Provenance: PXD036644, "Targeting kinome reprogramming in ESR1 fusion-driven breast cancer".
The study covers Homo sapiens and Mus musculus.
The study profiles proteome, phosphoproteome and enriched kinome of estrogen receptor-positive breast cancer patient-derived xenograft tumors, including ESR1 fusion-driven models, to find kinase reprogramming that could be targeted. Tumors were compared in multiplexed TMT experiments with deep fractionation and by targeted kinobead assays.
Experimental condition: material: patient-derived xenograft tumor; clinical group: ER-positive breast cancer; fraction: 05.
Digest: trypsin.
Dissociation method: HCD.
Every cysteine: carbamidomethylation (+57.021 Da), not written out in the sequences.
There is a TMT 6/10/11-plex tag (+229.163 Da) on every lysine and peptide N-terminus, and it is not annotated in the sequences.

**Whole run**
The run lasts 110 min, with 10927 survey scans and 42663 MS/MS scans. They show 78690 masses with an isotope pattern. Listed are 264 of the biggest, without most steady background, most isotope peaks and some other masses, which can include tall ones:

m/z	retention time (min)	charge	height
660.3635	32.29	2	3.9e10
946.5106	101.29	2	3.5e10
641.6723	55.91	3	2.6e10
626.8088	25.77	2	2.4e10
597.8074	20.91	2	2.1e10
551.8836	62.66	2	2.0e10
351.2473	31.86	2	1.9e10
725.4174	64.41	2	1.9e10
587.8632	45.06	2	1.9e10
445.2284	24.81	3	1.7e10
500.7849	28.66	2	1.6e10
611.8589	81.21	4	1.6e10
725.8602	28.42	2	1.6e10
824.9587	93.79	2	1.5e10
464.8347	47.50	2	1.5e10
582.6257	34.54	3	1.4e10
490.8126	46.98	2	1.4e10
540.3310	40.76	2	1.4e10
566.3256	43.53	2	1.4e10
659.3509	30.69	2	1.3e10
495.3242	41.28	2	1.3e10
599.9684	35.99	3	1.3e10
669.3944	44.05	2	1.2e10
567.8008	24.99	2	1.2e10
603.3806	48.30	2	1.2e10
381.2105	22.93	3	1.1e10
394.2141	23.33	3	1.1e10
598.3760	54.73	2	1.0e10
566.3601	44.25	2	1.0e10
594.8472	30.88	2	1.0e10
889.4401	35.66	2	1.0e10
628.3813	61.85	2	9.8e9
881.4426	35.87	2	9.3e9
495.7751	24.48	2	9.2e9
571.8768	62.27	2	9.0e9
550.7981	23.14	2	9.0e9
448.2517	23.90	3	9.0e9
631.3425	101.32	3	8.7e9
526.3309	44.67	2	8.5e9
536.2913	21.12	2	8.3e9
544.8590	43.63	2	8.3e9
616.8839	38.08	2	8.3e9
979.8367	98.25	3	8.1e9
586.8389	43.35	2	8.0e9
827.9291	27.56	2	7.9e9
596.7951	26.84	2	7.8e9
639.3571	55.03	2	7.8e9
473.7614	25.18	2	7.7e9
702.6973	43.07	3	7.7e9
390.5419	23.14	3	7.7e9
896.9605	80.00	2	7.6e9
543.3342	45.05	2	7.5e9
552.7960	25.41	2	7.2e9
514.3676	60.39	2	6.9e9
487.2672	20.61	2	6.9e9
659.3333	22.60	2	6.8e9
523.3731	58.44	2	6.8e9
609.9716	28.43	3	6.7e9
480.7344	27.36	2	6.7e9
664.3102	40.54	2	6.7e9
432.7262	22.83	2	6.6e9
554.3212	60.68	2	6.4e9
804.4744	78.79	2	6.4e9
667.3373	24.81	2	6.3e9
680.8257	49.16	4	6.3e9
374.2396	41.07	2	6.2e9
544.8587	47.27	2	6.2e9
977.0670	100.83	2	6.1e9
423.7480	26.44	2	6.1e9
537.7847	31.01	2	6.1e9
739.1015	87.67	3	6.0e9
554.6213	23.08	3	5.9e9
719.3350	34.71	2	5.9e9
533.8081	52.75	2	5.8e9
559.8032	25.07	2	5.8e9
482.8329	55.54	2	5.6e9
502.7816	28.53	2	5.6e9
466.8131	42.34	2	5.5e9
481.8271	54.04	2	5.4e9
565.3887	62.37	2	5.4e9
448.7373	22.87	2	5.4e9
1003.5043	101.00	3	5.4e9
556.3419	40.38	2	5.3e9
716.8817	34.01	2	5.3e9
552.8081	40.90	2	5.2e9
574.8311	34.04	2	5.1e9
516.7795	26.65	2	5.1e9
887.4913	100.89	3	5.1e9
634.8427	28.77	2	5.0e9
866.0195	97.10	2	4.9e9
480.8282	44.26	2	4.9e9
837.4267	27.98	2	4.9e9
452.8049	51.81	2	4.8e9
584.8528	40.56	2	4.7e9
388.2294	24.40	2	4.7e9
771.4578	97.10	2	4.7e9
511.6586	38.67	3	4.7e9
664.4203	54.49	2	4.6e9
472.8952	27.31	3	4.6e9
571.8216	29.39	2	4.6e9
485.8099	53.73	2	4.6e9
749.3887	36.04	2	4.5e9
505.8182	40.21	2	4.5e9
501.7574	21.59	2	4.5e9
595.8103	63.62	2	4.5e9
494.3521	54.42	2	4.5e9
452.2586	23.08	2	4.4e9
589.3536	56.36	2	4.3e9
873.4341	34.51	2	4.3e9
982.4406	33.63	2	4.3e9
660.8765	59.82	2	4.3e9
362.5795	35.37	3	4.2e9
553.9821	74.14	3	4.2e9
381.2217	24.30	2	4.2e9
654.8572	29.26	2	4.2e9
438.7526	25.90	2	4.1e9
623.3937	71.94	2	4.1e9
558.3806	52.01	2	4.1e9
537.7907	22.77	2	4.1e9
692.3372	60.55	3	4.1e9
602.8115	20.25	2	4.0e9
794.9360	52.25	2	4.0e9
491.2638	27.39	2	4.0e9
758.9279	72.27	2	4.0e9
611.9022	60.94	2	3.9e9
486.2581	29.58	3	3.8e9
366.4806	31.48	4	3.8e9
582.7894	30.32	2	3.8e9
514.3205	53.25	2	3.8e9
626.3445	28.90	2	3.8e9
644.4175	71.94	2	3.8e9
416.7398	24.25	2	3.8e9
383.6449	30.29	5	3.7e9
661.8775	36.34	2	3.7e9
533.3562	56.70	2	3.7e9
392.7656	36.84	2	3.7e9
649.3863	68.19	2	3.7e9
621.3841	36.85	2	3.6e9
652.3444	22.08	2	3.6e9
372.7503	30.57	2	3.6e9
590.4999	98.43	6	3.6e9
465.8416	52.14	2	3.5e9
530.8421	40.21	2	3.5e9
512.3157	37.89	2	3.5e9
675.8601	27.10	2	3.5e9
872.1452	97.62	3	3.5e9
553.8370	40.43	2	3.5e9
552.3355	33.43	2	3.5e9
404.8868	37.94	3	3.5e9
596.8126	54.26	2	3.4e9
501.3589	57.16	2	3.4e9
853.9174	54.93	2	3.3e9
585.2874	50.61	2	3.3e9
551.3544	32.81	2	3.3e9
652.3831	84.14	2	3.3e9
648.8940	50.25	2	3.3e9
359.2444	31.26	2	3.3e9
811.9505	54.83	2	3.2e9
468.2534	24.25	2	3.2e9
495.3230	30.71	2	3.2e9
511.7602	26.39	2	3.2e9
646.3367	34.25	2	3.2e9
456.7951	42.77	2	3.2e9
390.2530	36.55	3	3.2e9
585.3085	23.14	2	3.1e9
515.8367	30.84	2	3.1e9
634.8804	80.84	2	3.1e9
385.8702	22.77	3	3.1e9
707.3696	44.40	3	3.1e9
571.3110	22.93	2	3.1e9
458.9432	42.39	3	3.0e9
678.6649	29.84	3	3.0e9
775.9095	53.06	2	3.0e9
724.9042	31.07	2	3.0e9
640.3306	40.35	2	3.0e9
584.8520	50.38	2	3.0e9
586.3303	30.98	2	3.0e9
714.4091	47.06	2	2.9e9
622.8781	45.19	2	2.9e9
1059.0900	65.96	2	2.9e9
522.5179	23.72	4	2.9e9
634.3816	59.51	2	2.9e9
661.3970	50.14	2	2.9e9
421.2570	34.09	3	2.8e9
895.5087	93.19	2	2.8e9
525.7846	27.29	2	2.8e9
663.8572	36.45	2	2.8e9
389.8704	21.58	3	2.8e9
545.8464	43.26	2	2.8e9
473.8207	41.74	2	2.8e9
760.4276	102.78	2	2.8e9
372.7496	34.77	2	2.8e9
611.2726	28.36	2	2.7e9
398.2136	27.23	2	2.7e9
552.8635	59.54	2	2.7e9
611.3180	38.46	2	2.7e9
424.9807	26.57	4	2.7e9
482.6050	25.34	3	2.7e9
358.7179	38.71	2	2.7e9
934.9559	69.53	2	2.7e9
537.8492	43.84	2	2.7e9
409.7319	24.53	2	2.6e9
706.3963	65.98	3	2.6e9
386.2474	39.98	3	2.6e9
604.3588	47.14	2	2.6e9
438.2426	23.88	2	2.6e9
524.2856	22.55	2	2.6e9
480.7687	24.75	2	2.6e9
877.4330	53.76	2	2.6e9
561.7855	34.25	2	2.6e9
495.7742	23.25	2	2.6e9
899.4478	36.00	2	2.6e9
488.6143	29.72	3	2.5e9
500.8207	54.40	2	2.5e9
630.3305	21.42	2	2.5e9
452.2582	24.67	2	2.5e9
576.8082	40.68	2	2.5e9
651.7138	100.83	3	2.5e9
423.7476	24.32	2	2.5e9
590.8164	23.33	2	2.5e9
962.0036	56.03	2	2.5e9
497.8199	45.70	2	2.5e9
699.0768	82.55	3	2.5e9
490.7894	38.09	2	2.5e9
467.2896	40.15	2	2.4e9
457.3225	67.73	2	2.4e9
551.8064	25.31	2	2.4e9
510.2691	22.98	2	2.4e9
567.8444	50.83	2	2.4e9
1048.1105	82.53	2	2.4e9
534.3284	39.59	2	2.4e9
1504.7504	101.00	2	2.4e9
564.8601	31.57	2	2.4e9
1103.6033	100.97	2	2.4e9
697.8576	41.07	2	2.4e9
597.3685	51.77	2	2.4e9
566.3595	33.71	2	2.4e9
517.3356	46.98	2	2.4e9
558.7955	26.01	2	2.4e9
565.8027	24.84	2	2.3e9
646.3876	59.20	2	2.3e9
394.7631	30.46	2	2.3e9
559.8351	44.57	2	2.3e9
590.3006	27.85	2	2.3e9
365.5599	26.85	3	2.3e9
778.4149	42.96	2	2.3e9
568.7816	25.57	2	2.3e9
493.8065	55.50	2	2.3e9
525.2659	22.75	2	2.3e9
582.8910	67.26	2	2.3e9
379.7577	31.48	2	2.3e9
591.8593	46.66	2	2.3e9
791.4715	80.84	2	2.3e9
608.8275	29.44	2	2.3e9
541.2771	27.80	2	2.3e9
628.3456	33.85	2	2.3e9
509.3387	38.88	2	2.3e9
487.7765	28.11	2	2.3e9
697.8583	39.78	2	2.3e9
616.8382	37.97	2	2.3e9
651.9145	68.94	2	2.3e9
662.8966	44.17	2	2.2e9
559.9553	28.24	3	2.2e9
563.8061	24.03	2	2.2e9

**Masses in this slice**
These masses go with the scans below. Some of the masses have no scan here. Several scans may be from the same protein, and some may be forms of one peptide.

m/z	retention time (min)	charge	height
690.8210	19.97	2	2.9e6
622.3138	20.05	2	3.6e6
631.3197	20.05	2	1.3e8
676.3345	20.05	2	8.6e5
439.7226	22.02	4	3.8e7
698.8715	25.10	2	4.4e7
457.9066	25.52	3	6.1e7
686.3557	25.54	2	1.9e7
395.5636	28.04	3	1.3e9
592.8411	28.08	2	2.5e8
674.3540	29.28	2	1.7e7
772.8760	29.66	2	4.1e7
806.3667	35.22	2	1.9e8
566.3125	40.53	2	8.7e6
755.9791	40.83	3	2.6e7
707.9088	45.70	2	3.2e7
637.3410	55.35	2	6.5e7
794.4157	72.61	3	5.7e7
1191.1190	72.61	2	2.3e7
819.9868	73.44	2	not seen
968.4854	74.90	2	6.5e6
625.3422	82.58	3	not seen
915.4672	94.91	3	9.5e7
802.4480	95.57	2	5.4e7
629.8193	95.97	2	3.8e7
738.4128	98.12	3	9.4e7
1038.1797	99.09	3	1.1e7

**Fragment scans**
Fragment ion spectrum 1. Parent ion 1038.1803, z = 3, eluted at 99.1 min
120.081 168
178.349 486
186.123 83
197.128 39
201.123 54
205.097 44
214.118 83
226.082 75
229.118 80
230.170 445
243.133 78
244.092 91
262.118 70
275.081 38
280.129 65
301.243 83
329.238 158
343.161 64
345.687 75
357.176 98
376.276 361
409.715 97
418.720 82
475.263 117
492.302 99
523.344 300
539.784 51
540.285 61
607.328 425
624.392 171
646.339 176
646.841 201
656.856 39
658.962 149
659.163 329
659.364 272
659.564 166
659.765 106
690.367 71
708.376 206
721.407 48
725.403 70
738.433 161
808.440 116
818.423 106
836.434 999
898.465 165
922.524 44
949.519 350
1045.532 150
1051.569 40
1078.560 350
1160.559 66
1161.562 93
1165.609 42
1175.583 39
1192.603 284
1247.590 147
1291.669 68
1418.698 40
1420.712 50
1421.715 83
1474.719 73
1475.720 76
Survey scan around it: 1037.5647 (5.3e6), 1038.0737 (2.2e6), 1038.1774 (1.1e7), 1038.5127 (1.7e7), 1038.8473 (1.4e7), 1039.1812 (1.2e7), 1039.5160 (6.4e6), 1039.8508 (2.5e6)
Best candidate: VYDTQLENVEAFGGLSDFCNTFK (very strong)
Annotated peaks: 120.08 (F immonium); 186.12 (int(NV-CO)); 201.12 (int(LS)); 205.10 (int(FG)); 214.12 (int(NV)); 226.08 (int(EN-H2O)); 229.12 (int(VE)); 230.17 (intact tag); 243.13 (int(LE)); 244.09 (int(EN)); 262.12 (int(FGG)); 275.08 (int(CN)); 301.24 (a1); 329.24 (b1); 343.16 (int(ENV)); 357.18 (int(LEN)); 376.28 (y1); 492.30 (b2); 523.34 (y2); 607.33 (b3); 624.39 (y3); 690.37 (b4-H2O); 708.38 (b4); 721.41 (y4-NH3); 738.43 (y4); 808.44 (a5); 818.42 (b5-H2O); 836.43 (b5); 898.47 (y5); 949.52 (b6); 1045.53 (y6); 1078.56 (b7); 1160.56 (y7); 1161.56 (y7 isotope); 1175.58 (b8-NH3); 1192.60 (b8); 1247.59 (y8); 1291.67 (b9); 1420.71 (b10); 1421.72 (b10 isotope); 1474.72 (y11); 1475.72 (y11 isotope)

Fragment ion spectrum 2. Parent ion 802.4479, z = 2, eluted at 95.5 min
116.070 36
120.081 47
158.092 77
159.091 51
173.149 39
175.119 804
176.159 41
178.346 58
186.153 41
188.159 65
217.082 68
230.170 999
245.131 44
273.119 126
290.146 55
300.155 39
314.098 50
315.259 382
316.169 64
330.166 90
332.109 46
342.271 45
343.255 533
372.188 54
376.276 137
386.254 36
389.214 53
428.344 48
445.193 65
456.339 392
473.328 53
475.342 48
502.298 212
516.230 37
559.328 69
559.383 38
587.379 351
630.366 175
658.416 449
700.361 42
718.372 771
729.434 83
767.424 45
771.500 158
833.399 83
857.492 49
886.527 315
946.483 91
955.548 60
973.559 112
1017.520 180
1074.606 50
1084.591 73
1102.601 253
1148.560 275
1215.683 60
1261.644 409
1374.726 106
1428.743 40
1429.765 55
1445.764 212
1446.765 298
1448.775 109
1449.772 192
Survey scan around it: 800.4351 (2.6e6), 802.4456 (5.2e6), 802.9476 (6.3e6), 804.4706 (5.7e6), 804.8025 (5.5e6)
Best candidate: ILMAIDSELVDR (very strong)
Annotated peaks: 158.09 (y1-NH3); 175.12 (y1); 217.08 (int(SE)); 230.17 (intact tag); 245.13 (int(LM)); 273.12 (y2-NH3); 290.15 (y2); 300.16 (int(AID)); 314.10 (int(DSE-H2O)); 315.26 (a1); 316.17 (int(LMA)); 330.17 (int(SEL)); 332.11 (int(DSE)); 343.26 (b1); 372.19 (y3-NH3); 389.21 (y3); 428.34 (a2); 445.19 (int(IDSE)); 456.34 (b2); 502.30 (y4); 559.38 (a3); 587.38 (b3); 658.42 (b4); 700.36 (y6-H2O); 718.37 (y6); 771.50 (b5); 833.40 (y7); 886.53 (b6); 946.48 (y8); 955.55 (b7-H2O); 973.56 (b7); 1017.52 (y9); 1074.61 (a8); 1084.59 (b8-H2O); 1102.60 (b8); 1148.56 (y10); 1215.68 (b9); 1261.64 (y11)

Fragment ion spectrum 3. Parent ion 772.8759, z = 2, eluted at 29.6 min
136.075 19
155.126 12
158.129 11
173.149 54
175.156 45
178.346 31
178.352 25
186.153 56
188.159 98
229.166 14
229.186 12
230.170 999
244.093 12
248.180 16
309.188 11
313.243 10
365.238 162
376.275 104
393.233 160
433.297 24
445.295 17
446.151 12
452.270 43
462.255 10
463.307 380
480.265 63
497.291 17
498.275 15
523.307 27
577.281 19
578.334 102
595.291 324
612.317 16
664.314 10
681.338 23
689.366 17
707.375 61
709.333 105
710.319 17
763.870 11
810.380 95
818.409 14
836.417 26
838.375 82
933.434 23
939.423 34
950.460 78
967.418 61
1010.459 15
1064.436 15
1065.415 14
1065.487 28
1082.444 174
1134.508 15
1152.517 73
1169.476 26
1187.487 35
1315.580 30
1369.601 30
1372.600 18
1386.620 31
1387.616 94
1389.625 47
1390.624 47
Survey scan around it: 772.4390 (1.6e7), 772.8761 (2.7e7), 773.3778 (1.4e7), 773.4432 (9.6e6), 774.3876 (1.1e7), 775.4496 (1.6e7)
Best candidate: YSDNEEDSK (very strong)
Annotated peaks: 136.08 (Y immonium); 230.17 (intact tag); 244.09 (int(NE)); 365.24 (a1); 376.28 (y1); 393.23 (b1); 445.30 (y2-H2O); 446.15 (int(SDNE)); 452.27 (a2); 462.26 (b2-H2O); 463.31 (y2); 480.27 (b2); 577.28 (b3-H2O); 578.33 (y3); 595.29 (b3); 681.34 (a4); 689.37 (y4-H2O); 707.38 (y4); 709.33 (b4); 763.87 (parent-H2O^2+); 810.38 (a5); 818.41 (y5-H2O); 836.42 (y5); 838.38 (b5); 933.43 (y6-NH3); 939.42 (a6); 950.46 (y6); 967.42 (b6); 1064.44 (b7-H2O); 1065.42 (b7-NH3); 1065.49 (y7); 1082.44 (b7); 1134.51 (y8-H2O); 1152.52 (y8); 1169.48 (b8)

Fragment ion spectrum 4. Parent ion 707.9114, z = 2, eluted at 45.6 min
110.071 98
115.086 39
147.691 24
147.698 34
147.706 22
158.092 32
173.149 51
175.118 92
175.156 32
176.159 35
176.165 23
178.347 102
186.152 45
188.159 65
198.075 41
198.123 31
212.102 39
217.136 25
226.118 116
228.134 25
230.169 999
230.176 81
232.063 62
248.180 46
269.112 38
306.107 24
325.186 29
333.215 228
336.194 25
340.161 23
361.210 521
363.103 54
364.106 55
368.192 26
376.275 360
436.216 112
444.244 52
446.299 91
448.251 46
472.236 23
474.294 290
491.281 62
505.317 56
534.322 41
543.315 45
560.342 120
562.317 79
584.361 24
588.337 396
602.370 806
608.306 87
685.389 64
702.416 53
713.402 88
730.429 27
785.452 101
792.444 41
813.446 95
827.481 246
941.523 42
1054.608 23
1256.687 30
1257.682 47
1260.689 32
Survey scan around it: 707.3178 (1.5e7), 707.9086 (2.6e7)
Best candidate: MLNPQPEK (very strong)
Annotated peaks: 198.12 (int(PQ-CO)); 212.10 (int(NP)); 226.12 (int(PQ)); 228.13 (int(LN)); 230.17 (intact tag); 325.19 (int(LNP)); 333.22 (a1); 340.16 (int(NPQ)); 361.21 (b1); 376.28 (y1); 446.30 (a2); 474.29 (b2); 505.32 (y2); 560.34 (a3); 584.36 (y3-H2O); 588.34 (b3); 602.37 (y3); 685.39 (b4); 713.40 (y4-NH3); 730.43 (y4); 785.45 (a5); 813.45 (b5); 827.48 (y5); 941.52 (y6); 1054.61 (y7)

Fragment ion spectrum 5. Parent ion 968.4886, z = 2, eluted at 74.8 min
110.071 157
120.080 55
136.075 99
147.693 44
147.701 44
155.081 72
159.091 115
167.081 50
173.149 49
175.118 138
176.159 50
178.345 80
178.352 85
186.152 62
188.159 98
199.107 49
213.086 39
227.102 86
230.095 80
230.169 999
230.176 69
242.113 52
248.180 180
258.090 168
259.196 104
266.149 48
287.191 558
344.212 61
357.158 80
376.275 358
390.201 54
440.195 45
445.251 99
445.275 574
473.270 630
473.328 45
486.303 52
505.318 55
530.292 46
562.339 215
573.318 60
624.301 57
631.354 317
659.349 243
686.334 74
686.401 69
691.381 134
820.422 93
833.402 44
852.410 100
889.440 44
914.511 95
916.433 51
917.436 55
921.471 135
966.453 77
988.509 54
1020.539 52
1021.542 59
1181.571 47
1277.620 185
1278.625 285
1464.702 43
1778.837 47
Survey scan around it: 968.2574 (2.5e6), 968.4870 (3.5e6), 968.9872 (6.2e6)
Best candidate: GWWPCVTEEGEK (very strong)
Annotated peaks: 159.09 (W immonium); 230.10 (int(PC-CO)); 230.17 (intact tag); 258.09 (int(PC)); 259.20 (a1); 287.19 (b1); 357.16 (int(PCV)); 376.28 (y1); 445.28 (a2); 473.27 (b2); 505.32 (y2); 562.34 (y3); 631.35 (a3); 659.35 (b3); 691.38 (y4); 820.42 (y5); 916.43 (b5); 917.44 (b5 isotope); 921.47 (y6); 1020.54 (y7); 1021.54 (y7 isotope); 1277.62 (y9); 1278.63 (y9 isotope)

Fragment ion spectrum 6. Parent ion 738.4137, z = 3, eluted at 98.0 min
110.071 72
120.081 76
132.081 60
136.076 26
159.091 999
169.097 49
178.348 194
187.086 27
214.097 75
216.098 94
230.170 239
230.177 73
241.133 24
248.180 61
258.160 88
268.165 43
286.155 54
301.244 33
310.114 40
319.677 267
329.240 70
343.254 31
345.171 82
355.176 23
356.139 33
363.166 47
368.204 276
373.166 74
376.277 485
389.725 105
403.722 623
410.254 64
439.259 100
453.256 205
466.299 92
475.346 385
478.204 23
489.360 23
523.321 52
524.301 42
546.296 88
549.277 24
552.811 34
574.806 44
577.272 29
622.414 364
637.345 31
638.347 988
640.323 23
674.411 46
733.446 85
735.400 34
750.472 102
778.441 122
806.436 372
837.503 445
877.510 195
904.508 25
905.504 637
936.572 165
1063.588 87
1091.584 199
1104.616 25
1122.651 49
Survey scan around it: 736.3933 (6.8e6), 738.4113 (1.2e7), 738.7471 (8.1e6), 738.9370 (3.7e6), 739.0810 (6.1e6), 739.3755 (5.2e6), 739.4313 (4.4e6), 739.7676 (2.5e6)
Best candidate: VHGDPAVWWVSQFVK (very strong)
Annotated peaks: 110.07 (H immonium); 120.08 (F immonium); 159.09 (W immonium); 169.10 (int(PA)); 216.10 (int(SQ)); 230.17 (intact tag); 258.16 (int(VW-CO)); 268.17 (int(PAV)); 286.16 (int(VW)); 301.24 (a1); 310.11 (int(HGD)); 319.68 (b4^2+); 329.24 (b1); 345.17 (int(WW-CO)); 363.17 (int(SQF)); 368.20 (b5^2+); 373.17 (int(WW)); 376.28 (y1); 403.72 (b6^2+); 410.25 (y5-H2O^2+); 453.26 (b7^2+); 466.30 (b2); 475.35 (y2); 523.32 (b3); 546.30 (b8^2+); 622.41 (y3); 638.35 (b4); 640.32 (int(PAVWW)); 733.45 (y4-NH3); 735.40 (b5); 750.47 (y4); 778.44 (a6); 806.44 (b6); 837.50 (y5); 877.51 (a7); 905.50 (b7); 936.57 (y6); 1063.59 (a8); 1091.58 (b8); 1122.65 (y7)

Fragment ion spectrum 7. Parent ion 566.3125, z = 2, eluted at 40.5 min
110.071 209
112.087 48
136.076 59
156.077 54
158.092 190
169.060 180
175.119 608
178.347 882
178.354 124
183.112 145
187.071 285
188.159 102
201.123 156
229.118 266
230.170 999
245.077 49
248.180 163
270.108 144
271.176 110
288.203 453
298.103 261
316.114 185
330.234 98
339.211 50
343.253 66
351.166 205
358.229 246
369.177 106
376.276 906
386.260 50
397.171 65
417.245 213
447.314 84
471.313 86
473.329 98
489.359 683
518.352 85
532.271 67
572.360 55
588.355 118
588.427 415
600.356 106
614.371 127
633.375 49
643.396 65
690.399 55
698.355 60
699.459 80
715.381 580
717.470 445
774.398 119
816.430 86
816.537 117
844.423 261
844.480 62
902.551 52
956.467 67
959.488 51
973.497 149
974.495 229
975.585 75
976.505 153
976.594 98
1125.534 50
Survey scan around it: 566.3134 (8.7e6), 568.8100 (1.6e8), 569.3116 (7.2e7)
Best candidate: QLEDELR (very strong)
Annotated peaks: 112.09 (R-NH3 immonium); 158.09 (y1-NH3); 175.12 (y1); 230.17 (intact tag); 271.18 (y2-NH3); 288.20 (y2); 330.23 (a1); 358.23 (b1); 417.25 (y3); 471.31 (b2); 532.27 (y4); 572.36 (a3); 600.36 (b3); 698.36 (b4-NH3); 715.38 (b4); 774.40 (y6); 816.43 (a5); 844.42 (b5)

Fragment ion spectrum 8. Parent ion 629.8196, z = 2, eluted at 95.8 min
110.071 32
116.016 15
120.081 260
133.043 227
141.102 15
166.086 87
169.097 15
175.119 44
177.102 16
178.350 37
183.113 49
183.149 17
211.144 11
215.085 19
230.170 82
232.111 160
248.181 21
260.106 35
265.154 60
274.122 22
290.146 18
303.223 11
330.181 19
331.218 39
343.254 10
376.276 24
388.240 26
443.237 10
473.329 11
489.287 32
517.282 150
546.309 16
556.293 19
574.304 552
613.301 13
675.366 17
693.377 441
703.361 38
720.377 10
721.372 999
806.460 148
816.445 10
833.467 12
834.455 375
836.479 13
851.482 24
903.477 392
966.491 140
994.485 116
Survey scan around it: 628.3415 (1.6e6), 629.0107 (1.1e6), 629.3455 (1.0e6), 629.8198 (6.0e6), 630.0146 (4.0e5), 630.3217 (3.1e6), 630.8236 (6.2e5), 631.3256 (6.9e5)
Best candidate: TGEGFLCVF (very strong)
Annotated peaks: 120.08 (F immonium); 133.04 (C(cam) immonium); 166.09 (y1); 230.17 (intact tag); 232.11 (int(CV-CO)); 260.11 (int(CV)); 265.15 (y2); 274.12 (int(LC)); 303.22 (a1); 331.22 (b1); 388.24 (b2); 489.29 (a3); 517.28 (b3); 546.31 (a4); 556.29 (b4-H2O); 574.30 (b4); 693.38 (a5); 703.36 (b5-H2O); 721.37 (b5); 806.46 (a6); 816.45 (b6-H2O); 834.46 (b6); 966.49 (a7); 994.49 (b7)

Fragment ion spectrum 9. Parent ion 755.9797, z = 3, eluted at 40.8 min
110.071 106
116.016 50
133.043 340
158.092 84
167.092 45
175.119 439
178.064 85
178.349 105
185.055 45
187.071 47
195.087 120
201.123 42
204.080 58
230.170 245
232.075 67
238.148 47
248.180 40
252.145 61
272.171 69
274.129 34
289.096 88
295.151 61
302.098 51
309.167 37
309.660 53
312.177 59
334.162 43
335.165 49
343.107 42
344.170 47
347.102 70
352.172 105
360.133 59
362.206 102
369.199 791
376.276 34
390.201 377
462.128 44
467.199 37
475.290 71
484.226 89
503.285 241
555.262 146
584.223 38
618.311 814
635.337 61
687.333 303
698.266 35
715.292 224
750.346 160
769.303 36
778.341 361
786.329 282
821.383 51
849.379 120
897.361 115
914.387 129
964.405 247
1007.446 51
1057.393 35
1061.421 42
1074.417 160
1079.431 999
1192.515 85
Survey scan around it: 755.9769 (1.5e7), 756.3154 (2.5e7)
Best candidate: CLDCADDLCQACADGHR (very strong)
Annotated peaks: 110.07 (H immonium); 133.04 (C(cam) immonium); 158.09 (y1-NH3); 167.09 (int(GH-CO)); 175.12 (y1); 187.07 (int(AD)); 195.09 (int(GH)); 204.08 (int(CA-CO)); 230.17 (intact tag); 232.08 (int(CA)); 289.10 (int(CQ)); 295.15 (y2-NH3); 302.10 (int(ADD)); 312.18 (y2); 347.10 (int(DCA)); 352.17 (y3-NH3); 360.13 (int(CQA)); 362.21 (a1); 369.20 (y3); 390.20 (b1); 462.13 (int(DCAD)); 467.20 (y4-NH3); 475.29 (a2); 484.23 (y4); 503.29 (b2); 555.26 (y5); 618.31 (b3); 698.27 (y6-NH3); 715.29 (y6); 750.35 (a4); 769.30 (y7-NH3); 778.34 (b4); 786.33 (y7); 821.38 (a5); 849.38 (b5); 897.36 (y8-NH3); 914.39 (y8); 964.41 (b6); 1057.39 (y9-NH3); 1061.42 (b7-H2O); 1074.42 (y9); 1079.43 (b7); 1192.52 (b8)

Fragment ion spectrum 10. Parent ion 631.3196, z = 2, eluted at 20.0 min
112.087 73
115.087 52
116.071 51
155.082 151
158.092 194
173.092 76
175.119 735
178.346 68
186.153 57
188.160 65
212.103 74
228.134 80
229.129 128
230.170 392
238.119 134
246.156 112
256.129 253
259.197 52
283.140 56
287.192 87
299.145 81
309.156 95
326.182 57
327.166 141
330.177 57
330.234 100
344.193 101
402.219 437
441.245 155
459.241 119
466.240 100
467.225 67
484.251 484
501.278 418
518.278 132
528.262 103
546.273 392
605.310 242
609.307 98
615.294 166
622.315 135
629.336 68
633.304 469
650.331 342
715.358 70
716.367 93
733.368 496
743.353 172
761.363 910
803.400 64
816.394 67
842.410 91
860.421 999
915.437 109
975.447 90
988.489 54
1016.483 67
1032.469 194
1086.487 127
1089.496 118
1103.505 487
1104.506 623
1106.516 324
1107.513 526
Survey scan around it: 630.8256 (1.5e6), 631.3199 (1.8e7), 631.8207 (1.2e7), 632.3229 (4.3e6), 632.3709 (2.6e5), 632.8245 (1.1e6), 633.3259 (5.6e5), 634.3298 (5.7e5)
Best candidate: GN(deam)GSSQPGTAR (very strong)
Annotated peaks: 112.09 (R-NH3 immonium); 155.08 (int(PG)); 158.09 (y1-NH3); 173.09 (int(TA)); 175.12 (y1); 229.13 (y2-NH3); 230.17 (intact tag); 238.12 (int(PGT-H2O)); 246.16 (y2); 256.13 (int(PGT)); 259.20 (a1); 283.14 (int(QPG)); 287.19 (b1); 327.17 (int(PGTA)); 330.18 (y3-NH3); 402.22 (b2); 459.24 (b3); 484.25 (y5-NH3); 501.28 (y5); 518.28 (a4); 528.26 (b4-H2O); 546.27 (b4); 605.31 (a5); 615.29 (b5-H2O); 622.32 (parent-H2O^2+); 629.34 (y6); 633.30 (b5); 716.37 (y7); 733.37 (a6); 743.35 (b6-H2O); 761.36 (b6); 803.40 (y8); 842.41 (y9-H2O); 860.42 (y9); 915.44 (b8); 975.45 (y10); 988.49 (a9); 1016.48 (b9)

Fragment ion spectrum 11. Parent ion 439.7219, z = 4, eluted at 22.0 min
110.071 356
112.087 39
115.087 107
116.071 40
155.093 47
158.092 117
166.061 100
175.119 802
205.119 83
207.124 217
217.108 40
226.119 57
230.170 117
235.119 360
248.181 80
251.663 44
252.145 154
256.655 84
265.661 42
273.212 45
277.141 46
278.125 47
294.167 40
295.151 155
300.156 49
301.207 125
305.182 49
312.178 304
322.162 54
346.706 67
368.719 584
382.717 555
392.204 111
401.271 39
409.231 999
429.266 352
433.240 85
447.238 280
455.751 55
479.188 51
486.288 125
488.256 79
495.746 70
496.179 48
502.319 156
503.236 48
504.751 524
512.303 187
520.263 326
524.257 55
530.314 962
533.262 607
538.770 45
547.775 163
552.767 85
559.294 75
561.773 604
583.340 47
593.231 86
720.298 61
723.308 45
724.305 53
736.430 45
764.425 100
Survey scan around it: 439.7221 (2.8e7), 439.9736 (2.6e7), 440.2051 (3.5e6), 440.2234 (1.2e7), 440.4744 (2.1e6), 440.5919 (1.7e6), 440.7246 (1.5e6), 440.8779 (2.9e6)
Best candidate: AQTPHEDGGPQPHR (very strong)
Annotated peaks: 110.07 (H immonium); 112.09 (R-NH3 immonium); 158.09 (y1-NH3); 175.12 (y1); 205.12 (y3^2+); 207.12 (int(PH-CO)); 226.12 (int(PQ)); 230.17 (intact tag); 235.12 (int(PH)); 273.21 (a1); 294.17 (y2-H2O); 295.15 (y2-NH3); 301.21 (b1); 312.18 (y2); 382.72 (b5^2+); 392.20 (y3-NH3); 401.27 (a2); 409.23 (y3); 429.27 (b2); 447.24 (b6^2+); 479.19 (int(PHED)); 495.75 (b7-H2O^2+); 502.32 (a3); 504.75 (b7^2+); 512.30 (b3-H2O); 520.26 (y4-NH3); 524.26 (b8-H2O^2+); 530.31 (b3); 533.26 (b8^2+); 552.77 (b9-H2O^2+); 561.77 (b9^2+); 593.23 (int(PHEDGG)); 736.43 (a5); 764.43 (b5)

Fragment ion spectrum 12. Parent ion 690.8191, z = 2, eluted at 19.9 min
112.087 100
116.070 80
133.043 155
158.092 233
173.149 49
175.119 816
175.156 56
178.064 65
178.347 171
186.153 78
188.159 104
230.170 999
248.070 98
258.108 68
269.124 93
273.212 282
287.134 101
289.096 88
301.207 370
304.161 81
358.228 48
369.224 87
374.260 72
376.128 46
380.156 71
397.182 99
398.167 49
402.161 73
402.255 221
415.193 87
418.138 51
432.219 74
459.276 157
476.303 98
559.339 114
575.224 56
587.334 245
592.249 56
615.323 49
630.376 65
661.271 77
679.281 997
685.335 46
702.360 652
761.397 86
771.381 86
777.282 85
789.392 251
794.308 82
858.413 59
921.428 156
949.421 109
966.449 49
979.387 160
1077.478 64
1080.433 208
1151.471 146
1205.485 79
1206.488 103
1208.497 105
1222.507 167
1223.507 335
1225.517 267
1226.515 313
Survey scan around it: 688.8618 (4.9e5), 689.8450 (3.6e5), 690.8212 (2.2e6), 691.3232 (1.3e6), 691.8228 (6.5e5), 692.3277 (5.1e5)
Best candidate: ATGQDSCQER (very strong)
Annotated peaks: 112.09 (R-NH3 immonium); 133.04 (C(cam) immonium); 158.09 (y1-NH3); 175.12 (y1); 230.17 (intact tag); 248.07 (int(SC)); 258.11 (int(QE)); 273.21 (a1); 287.13 (y2-NH3); 289.10 (int(CQ)); 301.21 (b1); 304.16 (y2); 374.26 (a2); 376.13 (int(SCQ)); 402.16 (int(TGQD)); 402.26 (b2); 415.19 (y3-NH3); 418.14 (int(CQE)); 432.22 (y3); 459.28 (b3); 559.34 (a4); 575.22 (y4-NH3); 587.33 (b4); 592.25 (y4); 661.27 (y5-H2O); 679.28 (y5); 685.34 (b5-NH3); 702.36 (b5); 761.40 (a6); 771.38 (b6-H2O); 777.28 (y6-NH3); 789.39 (b6); 794.31 (y6); 921.43 (a7); 949.42 (b7); 979.39 (y8); 1077.48 (b8); 1080.43 (y9)

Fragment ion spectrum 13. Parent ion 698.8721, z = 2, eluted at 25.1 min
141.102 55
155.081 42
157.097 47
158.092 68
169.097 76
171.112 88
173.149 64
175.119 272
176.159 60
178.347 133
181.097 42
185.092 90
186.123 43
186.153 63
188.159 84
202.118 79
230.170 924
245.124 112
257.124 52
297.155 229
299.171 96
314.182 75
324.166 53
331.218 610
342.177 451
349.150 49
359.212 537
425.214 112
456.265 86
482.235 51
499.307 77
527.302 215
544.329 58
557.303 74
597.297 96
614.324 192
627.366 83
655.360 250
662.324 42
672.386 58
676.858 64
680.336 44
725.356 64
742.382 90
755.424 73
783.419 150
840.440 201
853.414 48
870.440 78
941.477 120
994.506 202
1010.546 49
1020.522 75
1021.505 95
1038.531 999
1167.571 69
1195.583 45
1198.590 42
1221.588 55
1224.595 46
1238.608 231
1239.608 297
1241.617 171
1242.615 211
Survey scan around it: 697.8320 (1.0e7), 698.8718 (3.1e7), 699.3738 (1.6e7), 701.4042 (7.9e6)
Best candidate: EPAQQGPTPSR (very strong)
Annotated peaks: 141.10 (int(PA-CO)); 155.08 (int(GP)); 157.10 (int(PS-CO)); 158.09 (y1-NH3); 169.10 (int(PA)); 175.12 (y1); 185.09 (int(PS)); 230.17 (intact tag); 245.12 (y2-NH3); 257.12 (int(QQ)); 297.16 (int(PAQ)); 331.22 (a1); 342.18 (y3-NH3); 359.21 (b1); 425.21 (int(PAQQ)); 456.27 (b2); 482.24 (int(PAQQG)); 499.31 (a3); 527.30 (b3); 557.30 (y5); 597.30 (y6-NH3); 614.32 (y6); 627.37 (a4); 655.36 (b4); 725.36 (y7-NH3); 742.38 (y7); 755.42 (a5); 783.42 (b5); 840.44 (b6); 853.41 (y8-NH3); 870.44 (y8); 941.48 (y9); 1010.55 (a8); 1020.52 (b8-H2O); 1021.51 (b8-NH3); 1038.53 (b8)

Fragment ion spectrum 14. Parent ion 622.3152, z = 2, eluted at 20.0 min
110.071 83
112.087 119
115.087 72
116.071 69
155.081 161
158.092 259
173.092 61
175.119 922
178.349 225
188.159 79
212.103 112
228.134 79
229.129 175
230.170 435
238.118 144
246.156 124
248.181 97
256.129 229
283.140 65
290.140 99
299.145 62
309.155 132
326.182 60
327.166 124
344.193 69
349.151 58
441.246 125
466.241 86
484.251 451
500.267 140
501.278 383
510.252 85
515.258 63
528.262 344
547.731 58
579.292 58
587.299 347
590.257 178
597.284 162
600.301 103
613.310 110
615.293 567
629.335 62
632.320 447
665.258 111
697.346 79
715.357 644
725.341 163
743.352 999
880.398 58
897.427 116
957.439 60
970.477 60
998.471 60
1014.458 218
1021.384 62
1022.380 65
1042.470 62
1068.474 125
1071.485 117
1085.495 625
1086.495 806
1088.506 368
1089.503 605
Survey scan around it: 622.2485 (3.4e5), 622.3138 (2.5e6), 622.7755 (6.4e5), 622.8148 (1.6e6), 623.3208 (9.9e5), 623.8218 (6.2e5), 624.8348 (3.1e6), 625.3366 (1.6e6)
Compared with scan 10, the neutral mass is about 18.01 Da lighter. Recurring here: that scan's y1, y2, y5 and y6. Shifted by that mass: scan 10's b4 to 528.26, b5 to 615.29, b6 to 743.35, b8 to 897.43, b9 to 998.47.
Best candidate: GN(-nh3)GSSQPGTAR (moderate)
Annotated peaks: 112.09 (R-NH3 immonium); 158.09 (y1-NH3); 175.12 (y1); 229.13 (y2-NH3); 230.17 (intact tag); 238.12 (int(PGT-H2O)); 246.16 (y2); 256.13 (int(PGT)); 283.14 (int(QPG)); 327.17 (int(PGTA)); 484.25 (y5-NH3); 500.27 (a4); 501.28 (y5); 510.25 (b4-H2O); 528.26 (b4); 587.30 (a5); 597.28 (b5-H2O); 613.31 (parent-H2O^2+); 615.29 (b5); 629.34 (y6); 715.36 (a6); 725.34 (b6-H2O); 743.35 (b6); 880.40 (b8-NH3); 897.43 (b8); 957.44 (y10); 970.48 (a9); 998.47 (b9)

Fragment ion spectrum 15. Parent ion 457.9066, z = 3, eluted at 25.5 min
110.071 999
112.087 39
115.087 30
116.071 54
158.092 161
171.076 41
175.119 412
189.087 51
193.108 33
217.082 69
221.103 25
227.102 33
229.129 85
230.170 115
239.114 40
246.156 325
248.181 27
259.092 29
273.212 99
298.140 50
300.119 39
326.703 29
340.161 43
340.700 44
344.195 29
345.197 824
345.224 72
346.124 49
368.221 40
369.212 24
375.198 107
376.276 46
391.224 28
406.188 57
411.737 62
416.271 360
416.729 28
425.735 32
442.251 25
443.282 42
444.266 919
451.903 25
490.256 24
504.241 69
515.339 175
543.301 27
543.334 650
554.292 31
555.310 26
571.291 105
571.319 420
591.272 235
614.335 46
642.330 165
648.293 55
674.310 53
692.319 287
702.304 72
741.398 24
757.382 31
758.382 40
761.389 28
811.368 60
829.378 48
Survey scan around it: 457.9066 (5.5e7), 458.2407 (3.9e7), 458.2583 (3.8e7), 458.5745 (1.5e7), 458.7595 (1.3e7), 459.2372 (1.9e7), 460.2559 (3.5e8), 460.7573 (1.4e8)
Best candidate: DVVHTSEEAR (very strong)
Annotated peaks: 110.07 (H immonium); 112.09 (R-NH3 immonium); 158.09 (y1-NH3); 171.08 (int(TS-H2O)); 175.12 (y1); 189.09 (int(TS)); 217.08 (int(SE)); 221.10 (int(HT-H2O)); 229.13 (y2-NH3); 230.17 (intact tag); 239.11 (int(HT)); 246.16 (y2); 259.09 (int(EE)); 340.70 (b4^2+); 345.20 (b1); 346.12 (int(SEE)); 375.20 (y3); 391.22 (b5^2+); 406.19 (y7-H2O^2+); 416.27 (a2); 425.74 (b6-H2O^2+); 444.27 (b2); 451.90 (parent-H2O^3+); 490.26 (b7-H2O^2+); 504.24 (y4); 515.34 (a3); 543.33 (b3); 591.27 (y5); 674.31 (y6-H2O); 692.32 (y6); 811.37 (y7-H2O); 829.38 (y7)

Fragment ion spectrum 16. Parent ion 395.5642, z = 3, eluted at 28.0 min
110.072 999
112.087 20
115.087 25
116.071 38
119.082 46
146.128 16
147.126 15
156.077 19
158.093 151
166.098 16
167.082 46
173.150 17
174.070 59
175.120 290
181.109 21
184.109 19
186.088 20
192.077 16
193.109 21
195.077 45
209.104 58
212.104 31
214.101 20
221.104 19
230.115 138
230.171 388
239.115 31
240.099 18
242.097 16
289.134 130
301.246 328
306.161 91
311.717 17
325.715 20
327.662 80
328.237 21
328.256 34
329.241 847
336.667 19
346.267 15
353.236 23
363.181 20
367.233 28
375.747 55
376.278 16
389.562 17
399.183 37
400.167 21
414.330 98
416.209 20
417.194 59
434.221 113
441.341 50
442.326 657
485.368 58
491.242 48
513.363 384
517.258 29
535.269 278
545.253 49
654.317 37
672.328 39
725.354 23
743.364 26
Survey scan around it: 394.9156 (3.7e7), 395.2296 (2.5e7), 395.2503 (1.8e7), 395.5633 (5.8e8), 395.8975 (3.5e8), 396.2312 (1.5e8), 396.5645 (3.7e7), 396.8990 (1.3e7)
Best candidate: VIAHTQMR (very strong)
Annotated peaks: 110.07 (H immonium); 112.09 (R-NH3 immonium); 158.09 (y1-NH3); 175.12 (y1); 209.10 (y3-NH3^2+); 212.10 (int(TQ-H2O)); 221.10 (int(HT-H2O)); 230.12 (int(TQ)); 230.17 (intact tag); 239.12 (int(HT)); 289.13 (y2-NH3); 301.25 (a1); 306.16 (y2); 325.72 (b4^2+); 327.66 (y5-H2O^2+); 329.24 (b1); 336.67 (y5^2+); 363.18 (y6-H2O^2+); 367.23 (b5-H2O^2+); 389.56 (parent-H2O^3+); 414.33 (a2); 416.21 (y3-H2O); 417.19 (y3-NH3); 434.22 (y3); 442.33 (b2); 485.37 (a3); 513.36 (b3); 517.26 (y4-H2O); 535.27 (y4); 654.32 (y5-H2O); 672.33 (y5); 725.35 (y6-H2O); 743.36 (y6)

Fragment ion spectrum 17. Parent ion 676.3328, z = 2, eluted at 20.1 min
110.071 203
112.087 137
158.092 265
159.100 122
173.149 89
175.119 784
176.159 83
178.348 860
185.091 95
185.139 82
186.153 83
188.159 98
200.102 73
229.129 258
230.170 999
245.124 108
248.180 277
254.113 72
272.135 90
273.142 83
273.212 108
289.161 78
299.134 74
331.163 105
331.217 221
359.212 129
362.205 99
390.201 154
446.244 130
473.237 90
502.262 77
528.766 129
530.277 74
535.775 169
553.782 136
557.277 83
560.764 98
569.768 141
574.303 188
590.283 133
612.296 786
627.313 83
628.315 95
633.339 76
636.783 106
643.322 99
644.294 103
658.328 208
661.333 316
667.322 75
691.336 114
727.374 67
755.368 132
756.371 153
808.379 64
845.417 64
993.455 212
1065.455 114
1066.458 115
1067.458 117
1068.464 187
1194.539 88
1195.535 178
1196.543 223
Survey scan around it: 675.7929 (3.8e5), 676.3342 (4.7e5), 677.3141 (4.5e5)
Best candidate: ESQSPSSSASR (very strong)
Annotated peaks: 112.09 (R-NH3 immonium); 158.09 (y1-NH3); 175.12 (y1); 230.17 (intact tag); 245.12 (y2-NH3); 331.22 (a1); 359.21 (b1); 446.24 (b2); 557.28 (b3-NH3); 574.30 (b3); 633.34 (a4); 643.32 (b4-H2O); 661.33 (b4); 691.34 (y7); 845.42 (b6); 993.46 (y10)

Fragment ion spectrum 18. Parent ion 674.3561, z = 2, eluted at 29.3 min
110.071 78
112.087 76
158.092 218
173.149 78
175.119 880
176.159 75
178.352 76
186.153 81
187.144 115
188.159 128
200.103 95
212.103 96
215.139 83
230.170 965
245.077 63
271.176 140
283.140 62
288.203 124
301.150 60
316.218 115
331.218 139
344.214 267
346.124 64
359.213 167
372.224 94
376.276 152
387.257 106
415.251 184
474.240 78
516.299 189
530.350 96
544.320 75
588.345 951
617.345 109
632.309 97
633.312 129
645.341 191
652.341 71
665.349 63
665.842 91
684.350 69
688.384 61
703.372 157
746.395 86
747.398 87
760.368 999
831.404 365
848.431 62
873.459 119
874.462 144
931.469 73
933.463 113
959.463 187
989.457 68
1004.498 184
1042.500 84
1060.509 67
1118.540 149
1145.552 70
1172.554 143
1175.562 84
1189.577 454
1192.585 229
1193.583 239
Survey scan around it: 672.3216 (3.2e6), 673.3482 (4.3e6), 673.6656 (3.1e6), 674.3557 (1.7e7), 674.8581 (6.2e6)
Best candidate: NATEDAQTLR (very strong)
Annotated peaks: 112.09 (R-NH3 immonium); 158.09 (y1-NH3); 175.12 (y1); 187.14 (int(TL-CO)); 200.10 (int(AQ)); 215.14 (int(TL)); 230.17 (intact tag); 245.08 (int(ED)); 271.18 (y2-NH3); 283.14 (int(AQT-H2O)); 288.20 (y2); 301.15 (int(AQT)); 316.22 (a1); 344.21 (b1); 346.12 (int(TED)); 372.22 (y3-NH3); 387.26 (a2); 415.25 (b2); 516.30 (b3); 588.35 (y5); 617.35 (a4); 645.34 (b4); 665.35 (parent-H2O^2+); 665.84 (parent-NH3^2+); 703.37 (y6); 760.37 (b5); 831.40 (b6); 931.47 (a7); 933.46 (y8); 959.46 (b7); 1004.50 (y9); 1042.50 (b8-H2O); 1060.51 (b8)

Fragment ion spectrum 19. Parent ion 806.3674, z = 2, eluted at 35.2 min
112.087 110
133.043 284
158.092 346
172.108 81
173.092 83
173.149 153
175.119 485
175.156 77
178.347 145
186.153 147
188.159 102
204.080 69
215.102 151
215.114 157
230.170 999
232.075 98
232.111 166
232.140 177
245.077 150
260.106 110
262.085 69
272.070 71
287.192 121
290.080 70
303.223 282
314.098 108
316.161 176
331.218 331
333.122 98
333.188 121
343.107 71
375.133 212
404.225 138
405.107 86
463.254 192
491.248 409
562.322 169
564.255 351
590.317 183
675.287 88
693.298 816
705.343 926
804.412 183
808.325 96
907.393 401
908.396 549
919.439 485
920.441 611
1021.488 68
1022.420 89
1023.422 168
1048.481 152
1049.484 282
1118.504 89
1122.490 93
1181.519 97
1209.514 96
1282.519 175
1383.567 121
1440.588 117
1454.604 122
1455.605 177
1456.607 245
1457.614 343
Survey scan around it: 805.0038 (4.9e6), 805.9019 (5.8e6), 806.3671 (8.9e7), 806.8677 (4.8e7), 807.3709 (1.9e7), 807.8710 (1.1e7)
Best candidate: TCVDVDECATGR (very strong)
Annotated peaks: 112.09 (R-NH3 immonium); 133.04 (C(cam) immonium); 158.09 (y1-NH3); 173.09 (int(AT)); 175.12 (y1); 204.08 (int(CA-CO)); 215.10 (int(VD)); 215.11 (y2-NH3); 230.17 (intact tag); 232.08 (int(CA)); 232.11 (int(CV-CO)); 232.14 (y2); 245.08 (int(DE)); 260.11 (int(CV)); 262.09 (int(EC-CO)); 272.07 (int(EC-H2O)); 290.08 (int(EC)); 303.22 (a1); 316.16 (y3-NH3); 331.22 (b1); 333.12 (int(CAT)); 333.19 (y3); 375.13 (int(CVD)); 404.23 (y4); 405.11 (int(DEC)); 463.25 (a2); 491.25 (b2); 562.32 (a3); 564.26 (y5); 590.32 (b3); 675.29 (y6-H2O); 693.30 (y6); 705.34 (b4); 804.41 (b5); 808.33 (y7); 907.39 (y8); 919.44 (b6); 1022.42 (y9); 1048.48 (b7)

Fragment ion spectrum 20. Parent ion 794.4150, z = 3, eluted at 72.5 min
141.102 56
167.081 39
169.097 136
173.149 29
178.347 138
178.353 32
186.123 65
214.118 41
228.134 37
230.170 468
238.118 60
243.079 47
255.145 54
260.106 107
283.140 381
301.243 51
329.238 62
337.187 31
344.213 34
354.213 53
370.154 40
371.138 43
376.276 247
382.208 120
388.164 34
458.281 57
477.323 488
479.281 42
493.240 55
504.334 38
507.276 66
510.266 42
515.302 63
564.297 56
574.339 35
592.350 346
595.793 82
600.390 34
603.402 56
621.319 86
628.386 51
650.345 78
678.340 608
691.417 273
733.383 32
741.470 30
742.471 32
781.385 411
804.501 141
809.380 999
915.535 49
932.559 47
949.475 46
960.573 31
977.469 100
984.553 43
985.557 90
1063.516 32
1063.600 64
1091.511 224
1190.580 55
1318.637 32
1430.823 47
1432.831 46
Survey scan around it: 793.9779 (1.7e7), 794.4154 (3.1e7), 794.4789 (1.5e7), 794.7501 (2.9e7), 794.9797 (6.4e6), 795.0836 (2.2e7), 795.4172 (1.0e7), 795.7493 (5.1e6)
Best candidate: GGYGGGMPANVQMQLVDTK (very strong)
Annotated peaks: 141.10 (int(PA-CO)); 169.10 (int(PA)); 186.12 (int(NV-CO)); 214.12 (int(NV)); 228.13 (int(VQ)); 230.17 (intact tag); 260.11 (int(QM)); 283.14 (int(PAN)); 344.21 (b2); 376.28 (y1); 382.21 (int(PANV)); 388.16 (int(QMQ)); 477.32 (y2); 479.28 (a3); 507.28 (b3); 510.27 (int(PANVQ)); 564.30 (b4); 574.34 (y3-H2O); 592.35 (y3); 621.32 (b5); 650.35 (a6); 678.34 (b6); 691.42 (y4); 781.39 (a7); 804.50 (y5); 809.38 (b7); 915.54 (y6-NH3); 932.56 (y6); 949.48 (a9); 977.47 (b9); 1063.52 (a10); 1063.60 (y7); 1091.51 (b10); 1190.58 (b11); 1318.64 (b12)
Probably co-isolated: VEGILQDVQK [z=2] - 458.28 (b2); 504.33 (y2); 515.30 (b3); 603.40 (y3); 628.39 (b4); 741.47 (b5); 984.55 (b7)

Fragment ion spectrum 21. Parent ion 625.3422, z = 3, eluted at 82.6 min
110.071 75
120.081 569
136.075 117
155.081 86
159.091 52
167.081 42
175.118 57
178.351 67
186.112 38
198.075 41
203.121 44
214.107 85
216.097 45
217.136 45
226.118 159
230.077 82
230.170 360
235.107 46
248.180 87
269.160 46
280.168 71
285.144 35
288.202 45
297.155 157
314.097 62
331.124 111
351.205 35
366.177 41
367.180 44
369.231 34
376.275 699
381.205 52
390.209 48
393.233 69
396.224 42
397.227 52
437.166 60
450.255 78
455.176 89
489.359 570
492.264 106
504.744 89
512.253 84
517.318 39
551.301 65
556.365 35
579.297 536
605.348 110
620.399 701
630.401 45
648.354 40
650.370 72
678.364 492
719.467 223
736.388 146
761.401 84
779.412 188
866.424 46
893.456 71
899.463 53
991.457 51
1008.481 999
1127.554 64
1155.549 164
Best candidate: YGEVTNDFVMLK (very strong)
Annotated peaks: 120.08 (F immonium); 136.08 (Y immonium); 216.10 (int(TN)); 230.08 (int(ND)); 230.17 (intact tag); 331.12 (int(TND)); 376.28 (y1); 393.23 (b1); 450.26 (b2); 489.36 (y2); 551.30 (a3); 579.30 (b3); 620.40 (y3); 650.37 (a4); 678.36 (b4); 719.47 (y4); 761.40 (b5-H2O); 779.41 (b5); 893.46 (b6); 991.46 (b7-NH3); 1008.48 (b7); 1127.55 (a8); 1155.55 (b8)

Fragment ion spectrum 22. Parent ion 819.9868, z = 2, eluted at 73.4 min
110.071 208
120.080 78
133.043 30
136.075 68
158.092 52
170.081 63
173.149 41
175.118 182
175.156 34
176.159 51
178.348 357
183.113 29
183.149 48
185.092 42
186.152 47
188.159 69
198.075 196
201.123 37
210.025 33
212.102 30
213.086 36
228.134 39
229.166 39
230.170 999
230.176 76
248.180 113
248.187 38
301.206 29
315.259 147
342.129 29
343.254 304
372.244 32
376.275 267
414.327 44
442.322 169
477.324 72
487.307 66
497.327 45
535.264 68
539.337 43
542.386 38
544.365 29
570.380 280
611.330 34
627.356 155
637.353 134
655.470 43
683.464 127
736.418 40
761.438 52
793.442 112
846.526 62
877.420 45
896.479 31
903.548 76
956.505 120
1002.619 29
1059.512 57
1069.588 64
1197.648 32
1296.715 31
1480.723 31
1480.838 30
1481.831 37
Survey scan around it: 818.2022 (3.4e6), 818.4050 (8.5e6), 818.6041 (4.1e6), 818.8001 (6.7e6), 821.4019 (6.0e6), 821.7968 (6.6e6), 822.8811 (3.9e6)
Best candidate: LVQLYGVCTK (very strong)
Annotated peaks: 133.04 (C(cam) immonium); 136.08 (Y immonium); 230.17 (intact tag); 315.26 (a1); 343.25 (b1); 376.28 (y1); 414.33 (a2); 442.32 (b2); 477.32 (y2); 542.39 (a3); 570.38 (b3); 637.35 (y3); 655.47 (a4); 683.46 (b4); 736.42 (y4); 793.44 (y5); 846.53 (b5); 903.55 (b6); 956.51 (y6); 1002.62 (b7); 1069.59 (y7); 1197.65 (y8); 1296.72 (y9)

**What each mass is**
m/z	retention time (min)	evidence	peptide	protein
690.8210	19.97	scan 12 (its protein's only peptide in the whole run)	ATGQDSCQER	HASPIN (rests on one peptide)
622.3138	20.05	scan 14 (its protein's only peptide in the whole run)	GN(-nh3)GSSQPGTAR (uncertain)	RAB21, if the peptide is right (rests on one peptide)
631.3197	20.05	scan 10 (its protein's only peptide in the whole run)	GN(deam)GSSQPGTAR	RAB21 (rests on one peptide)
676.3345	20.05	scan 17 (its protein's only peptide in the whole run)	ESQSPSSSASR	PKD1L1 (rests on one peptide)
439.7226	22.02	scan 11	AQTPHEDGGPQPHR	TRIM56
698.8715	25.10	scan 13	EPAQQGPTPSR	ARHGEF11
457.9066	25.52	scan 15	DVVHTSEEAR	XPOT
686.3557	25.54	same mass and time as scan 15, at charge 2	DVVHTSEEAR	XPOT
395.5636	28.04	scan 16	VIAHTQMR	RPL3
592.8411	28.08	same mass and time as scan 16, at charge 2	VIAHTQMR	RPL3
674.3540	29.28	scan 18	NATEDAQTLR	Anxa4
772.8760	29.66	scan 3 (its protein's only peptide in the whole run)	YSDNEEDSK	TMPO (rests on one peptide)
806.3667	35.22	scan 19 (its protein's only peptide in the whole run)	TCVDVDECATGR	NPNT (rests on one peptide)
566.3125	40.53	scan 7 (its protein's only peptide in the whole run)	QLEDELR	HOOK2 (rests on one peptide)
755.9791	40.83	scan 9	CLDCADDLCQACADGHR	TRIM56
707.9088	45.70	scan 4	MLNPQPEK	XPOT
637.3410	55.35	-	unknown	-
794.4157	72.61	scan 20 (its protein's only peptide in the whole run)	GGYGGGMPANVQMQLVDTK	CDC42SE2 (rests on one peptide)
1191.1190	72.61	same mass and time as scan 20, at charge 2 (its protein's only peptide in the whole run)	GGYGGGMPANVQMQLVDTK	CDC42SE2 (rests on one peptide)
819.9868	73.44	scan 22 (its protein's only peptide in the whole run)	LVQLYGVCTK	Btk (rests on one peptide)
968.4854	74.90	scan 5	GWWPCVTEEGEK	Dysf
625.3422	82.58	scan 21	YGEVTNDFVMLK	RPL3
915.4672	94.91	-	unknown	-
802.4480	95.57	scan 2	ILMAIDSELVDR	XPOT
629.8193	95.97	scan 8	TGEGFLCVF	HRAS (or a close relative)
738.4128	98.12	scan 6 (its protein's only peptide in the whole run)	VHGDPAVWWVSQFVK	FUT8 (rests on one peptide)
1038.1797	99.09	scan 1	VYDTQLENVEAFGGLSDFCNTFK	Dysf

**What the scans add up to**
- Scans 1 and 5: 2 peptides of Dysferlin (Dysf, Q9ESD7, Mus musculus). These scans cover residues 1514-1536 and 1977-1988 of its 2090 residues.
- Scans 2, 4 and 15: 3 peptides of Exportin-T (XPOT, O43592). These scans cover residues 91-98 and 145-166 of its 962 residues.
- Scans 9 and 11: 2 peptides of E3 ubiquitin-protein ligase TRIM56 (TRIM56, Q9BRZ2). These scans cover residues 120-136 and 440-453 of its 755 residues.
- Scans 16 and 21: 2 peptides of Large ribosomal subunit protein uL3 (RPL3, P39023). These scans cover residues 162-169 and 323-334 of its 403 residues.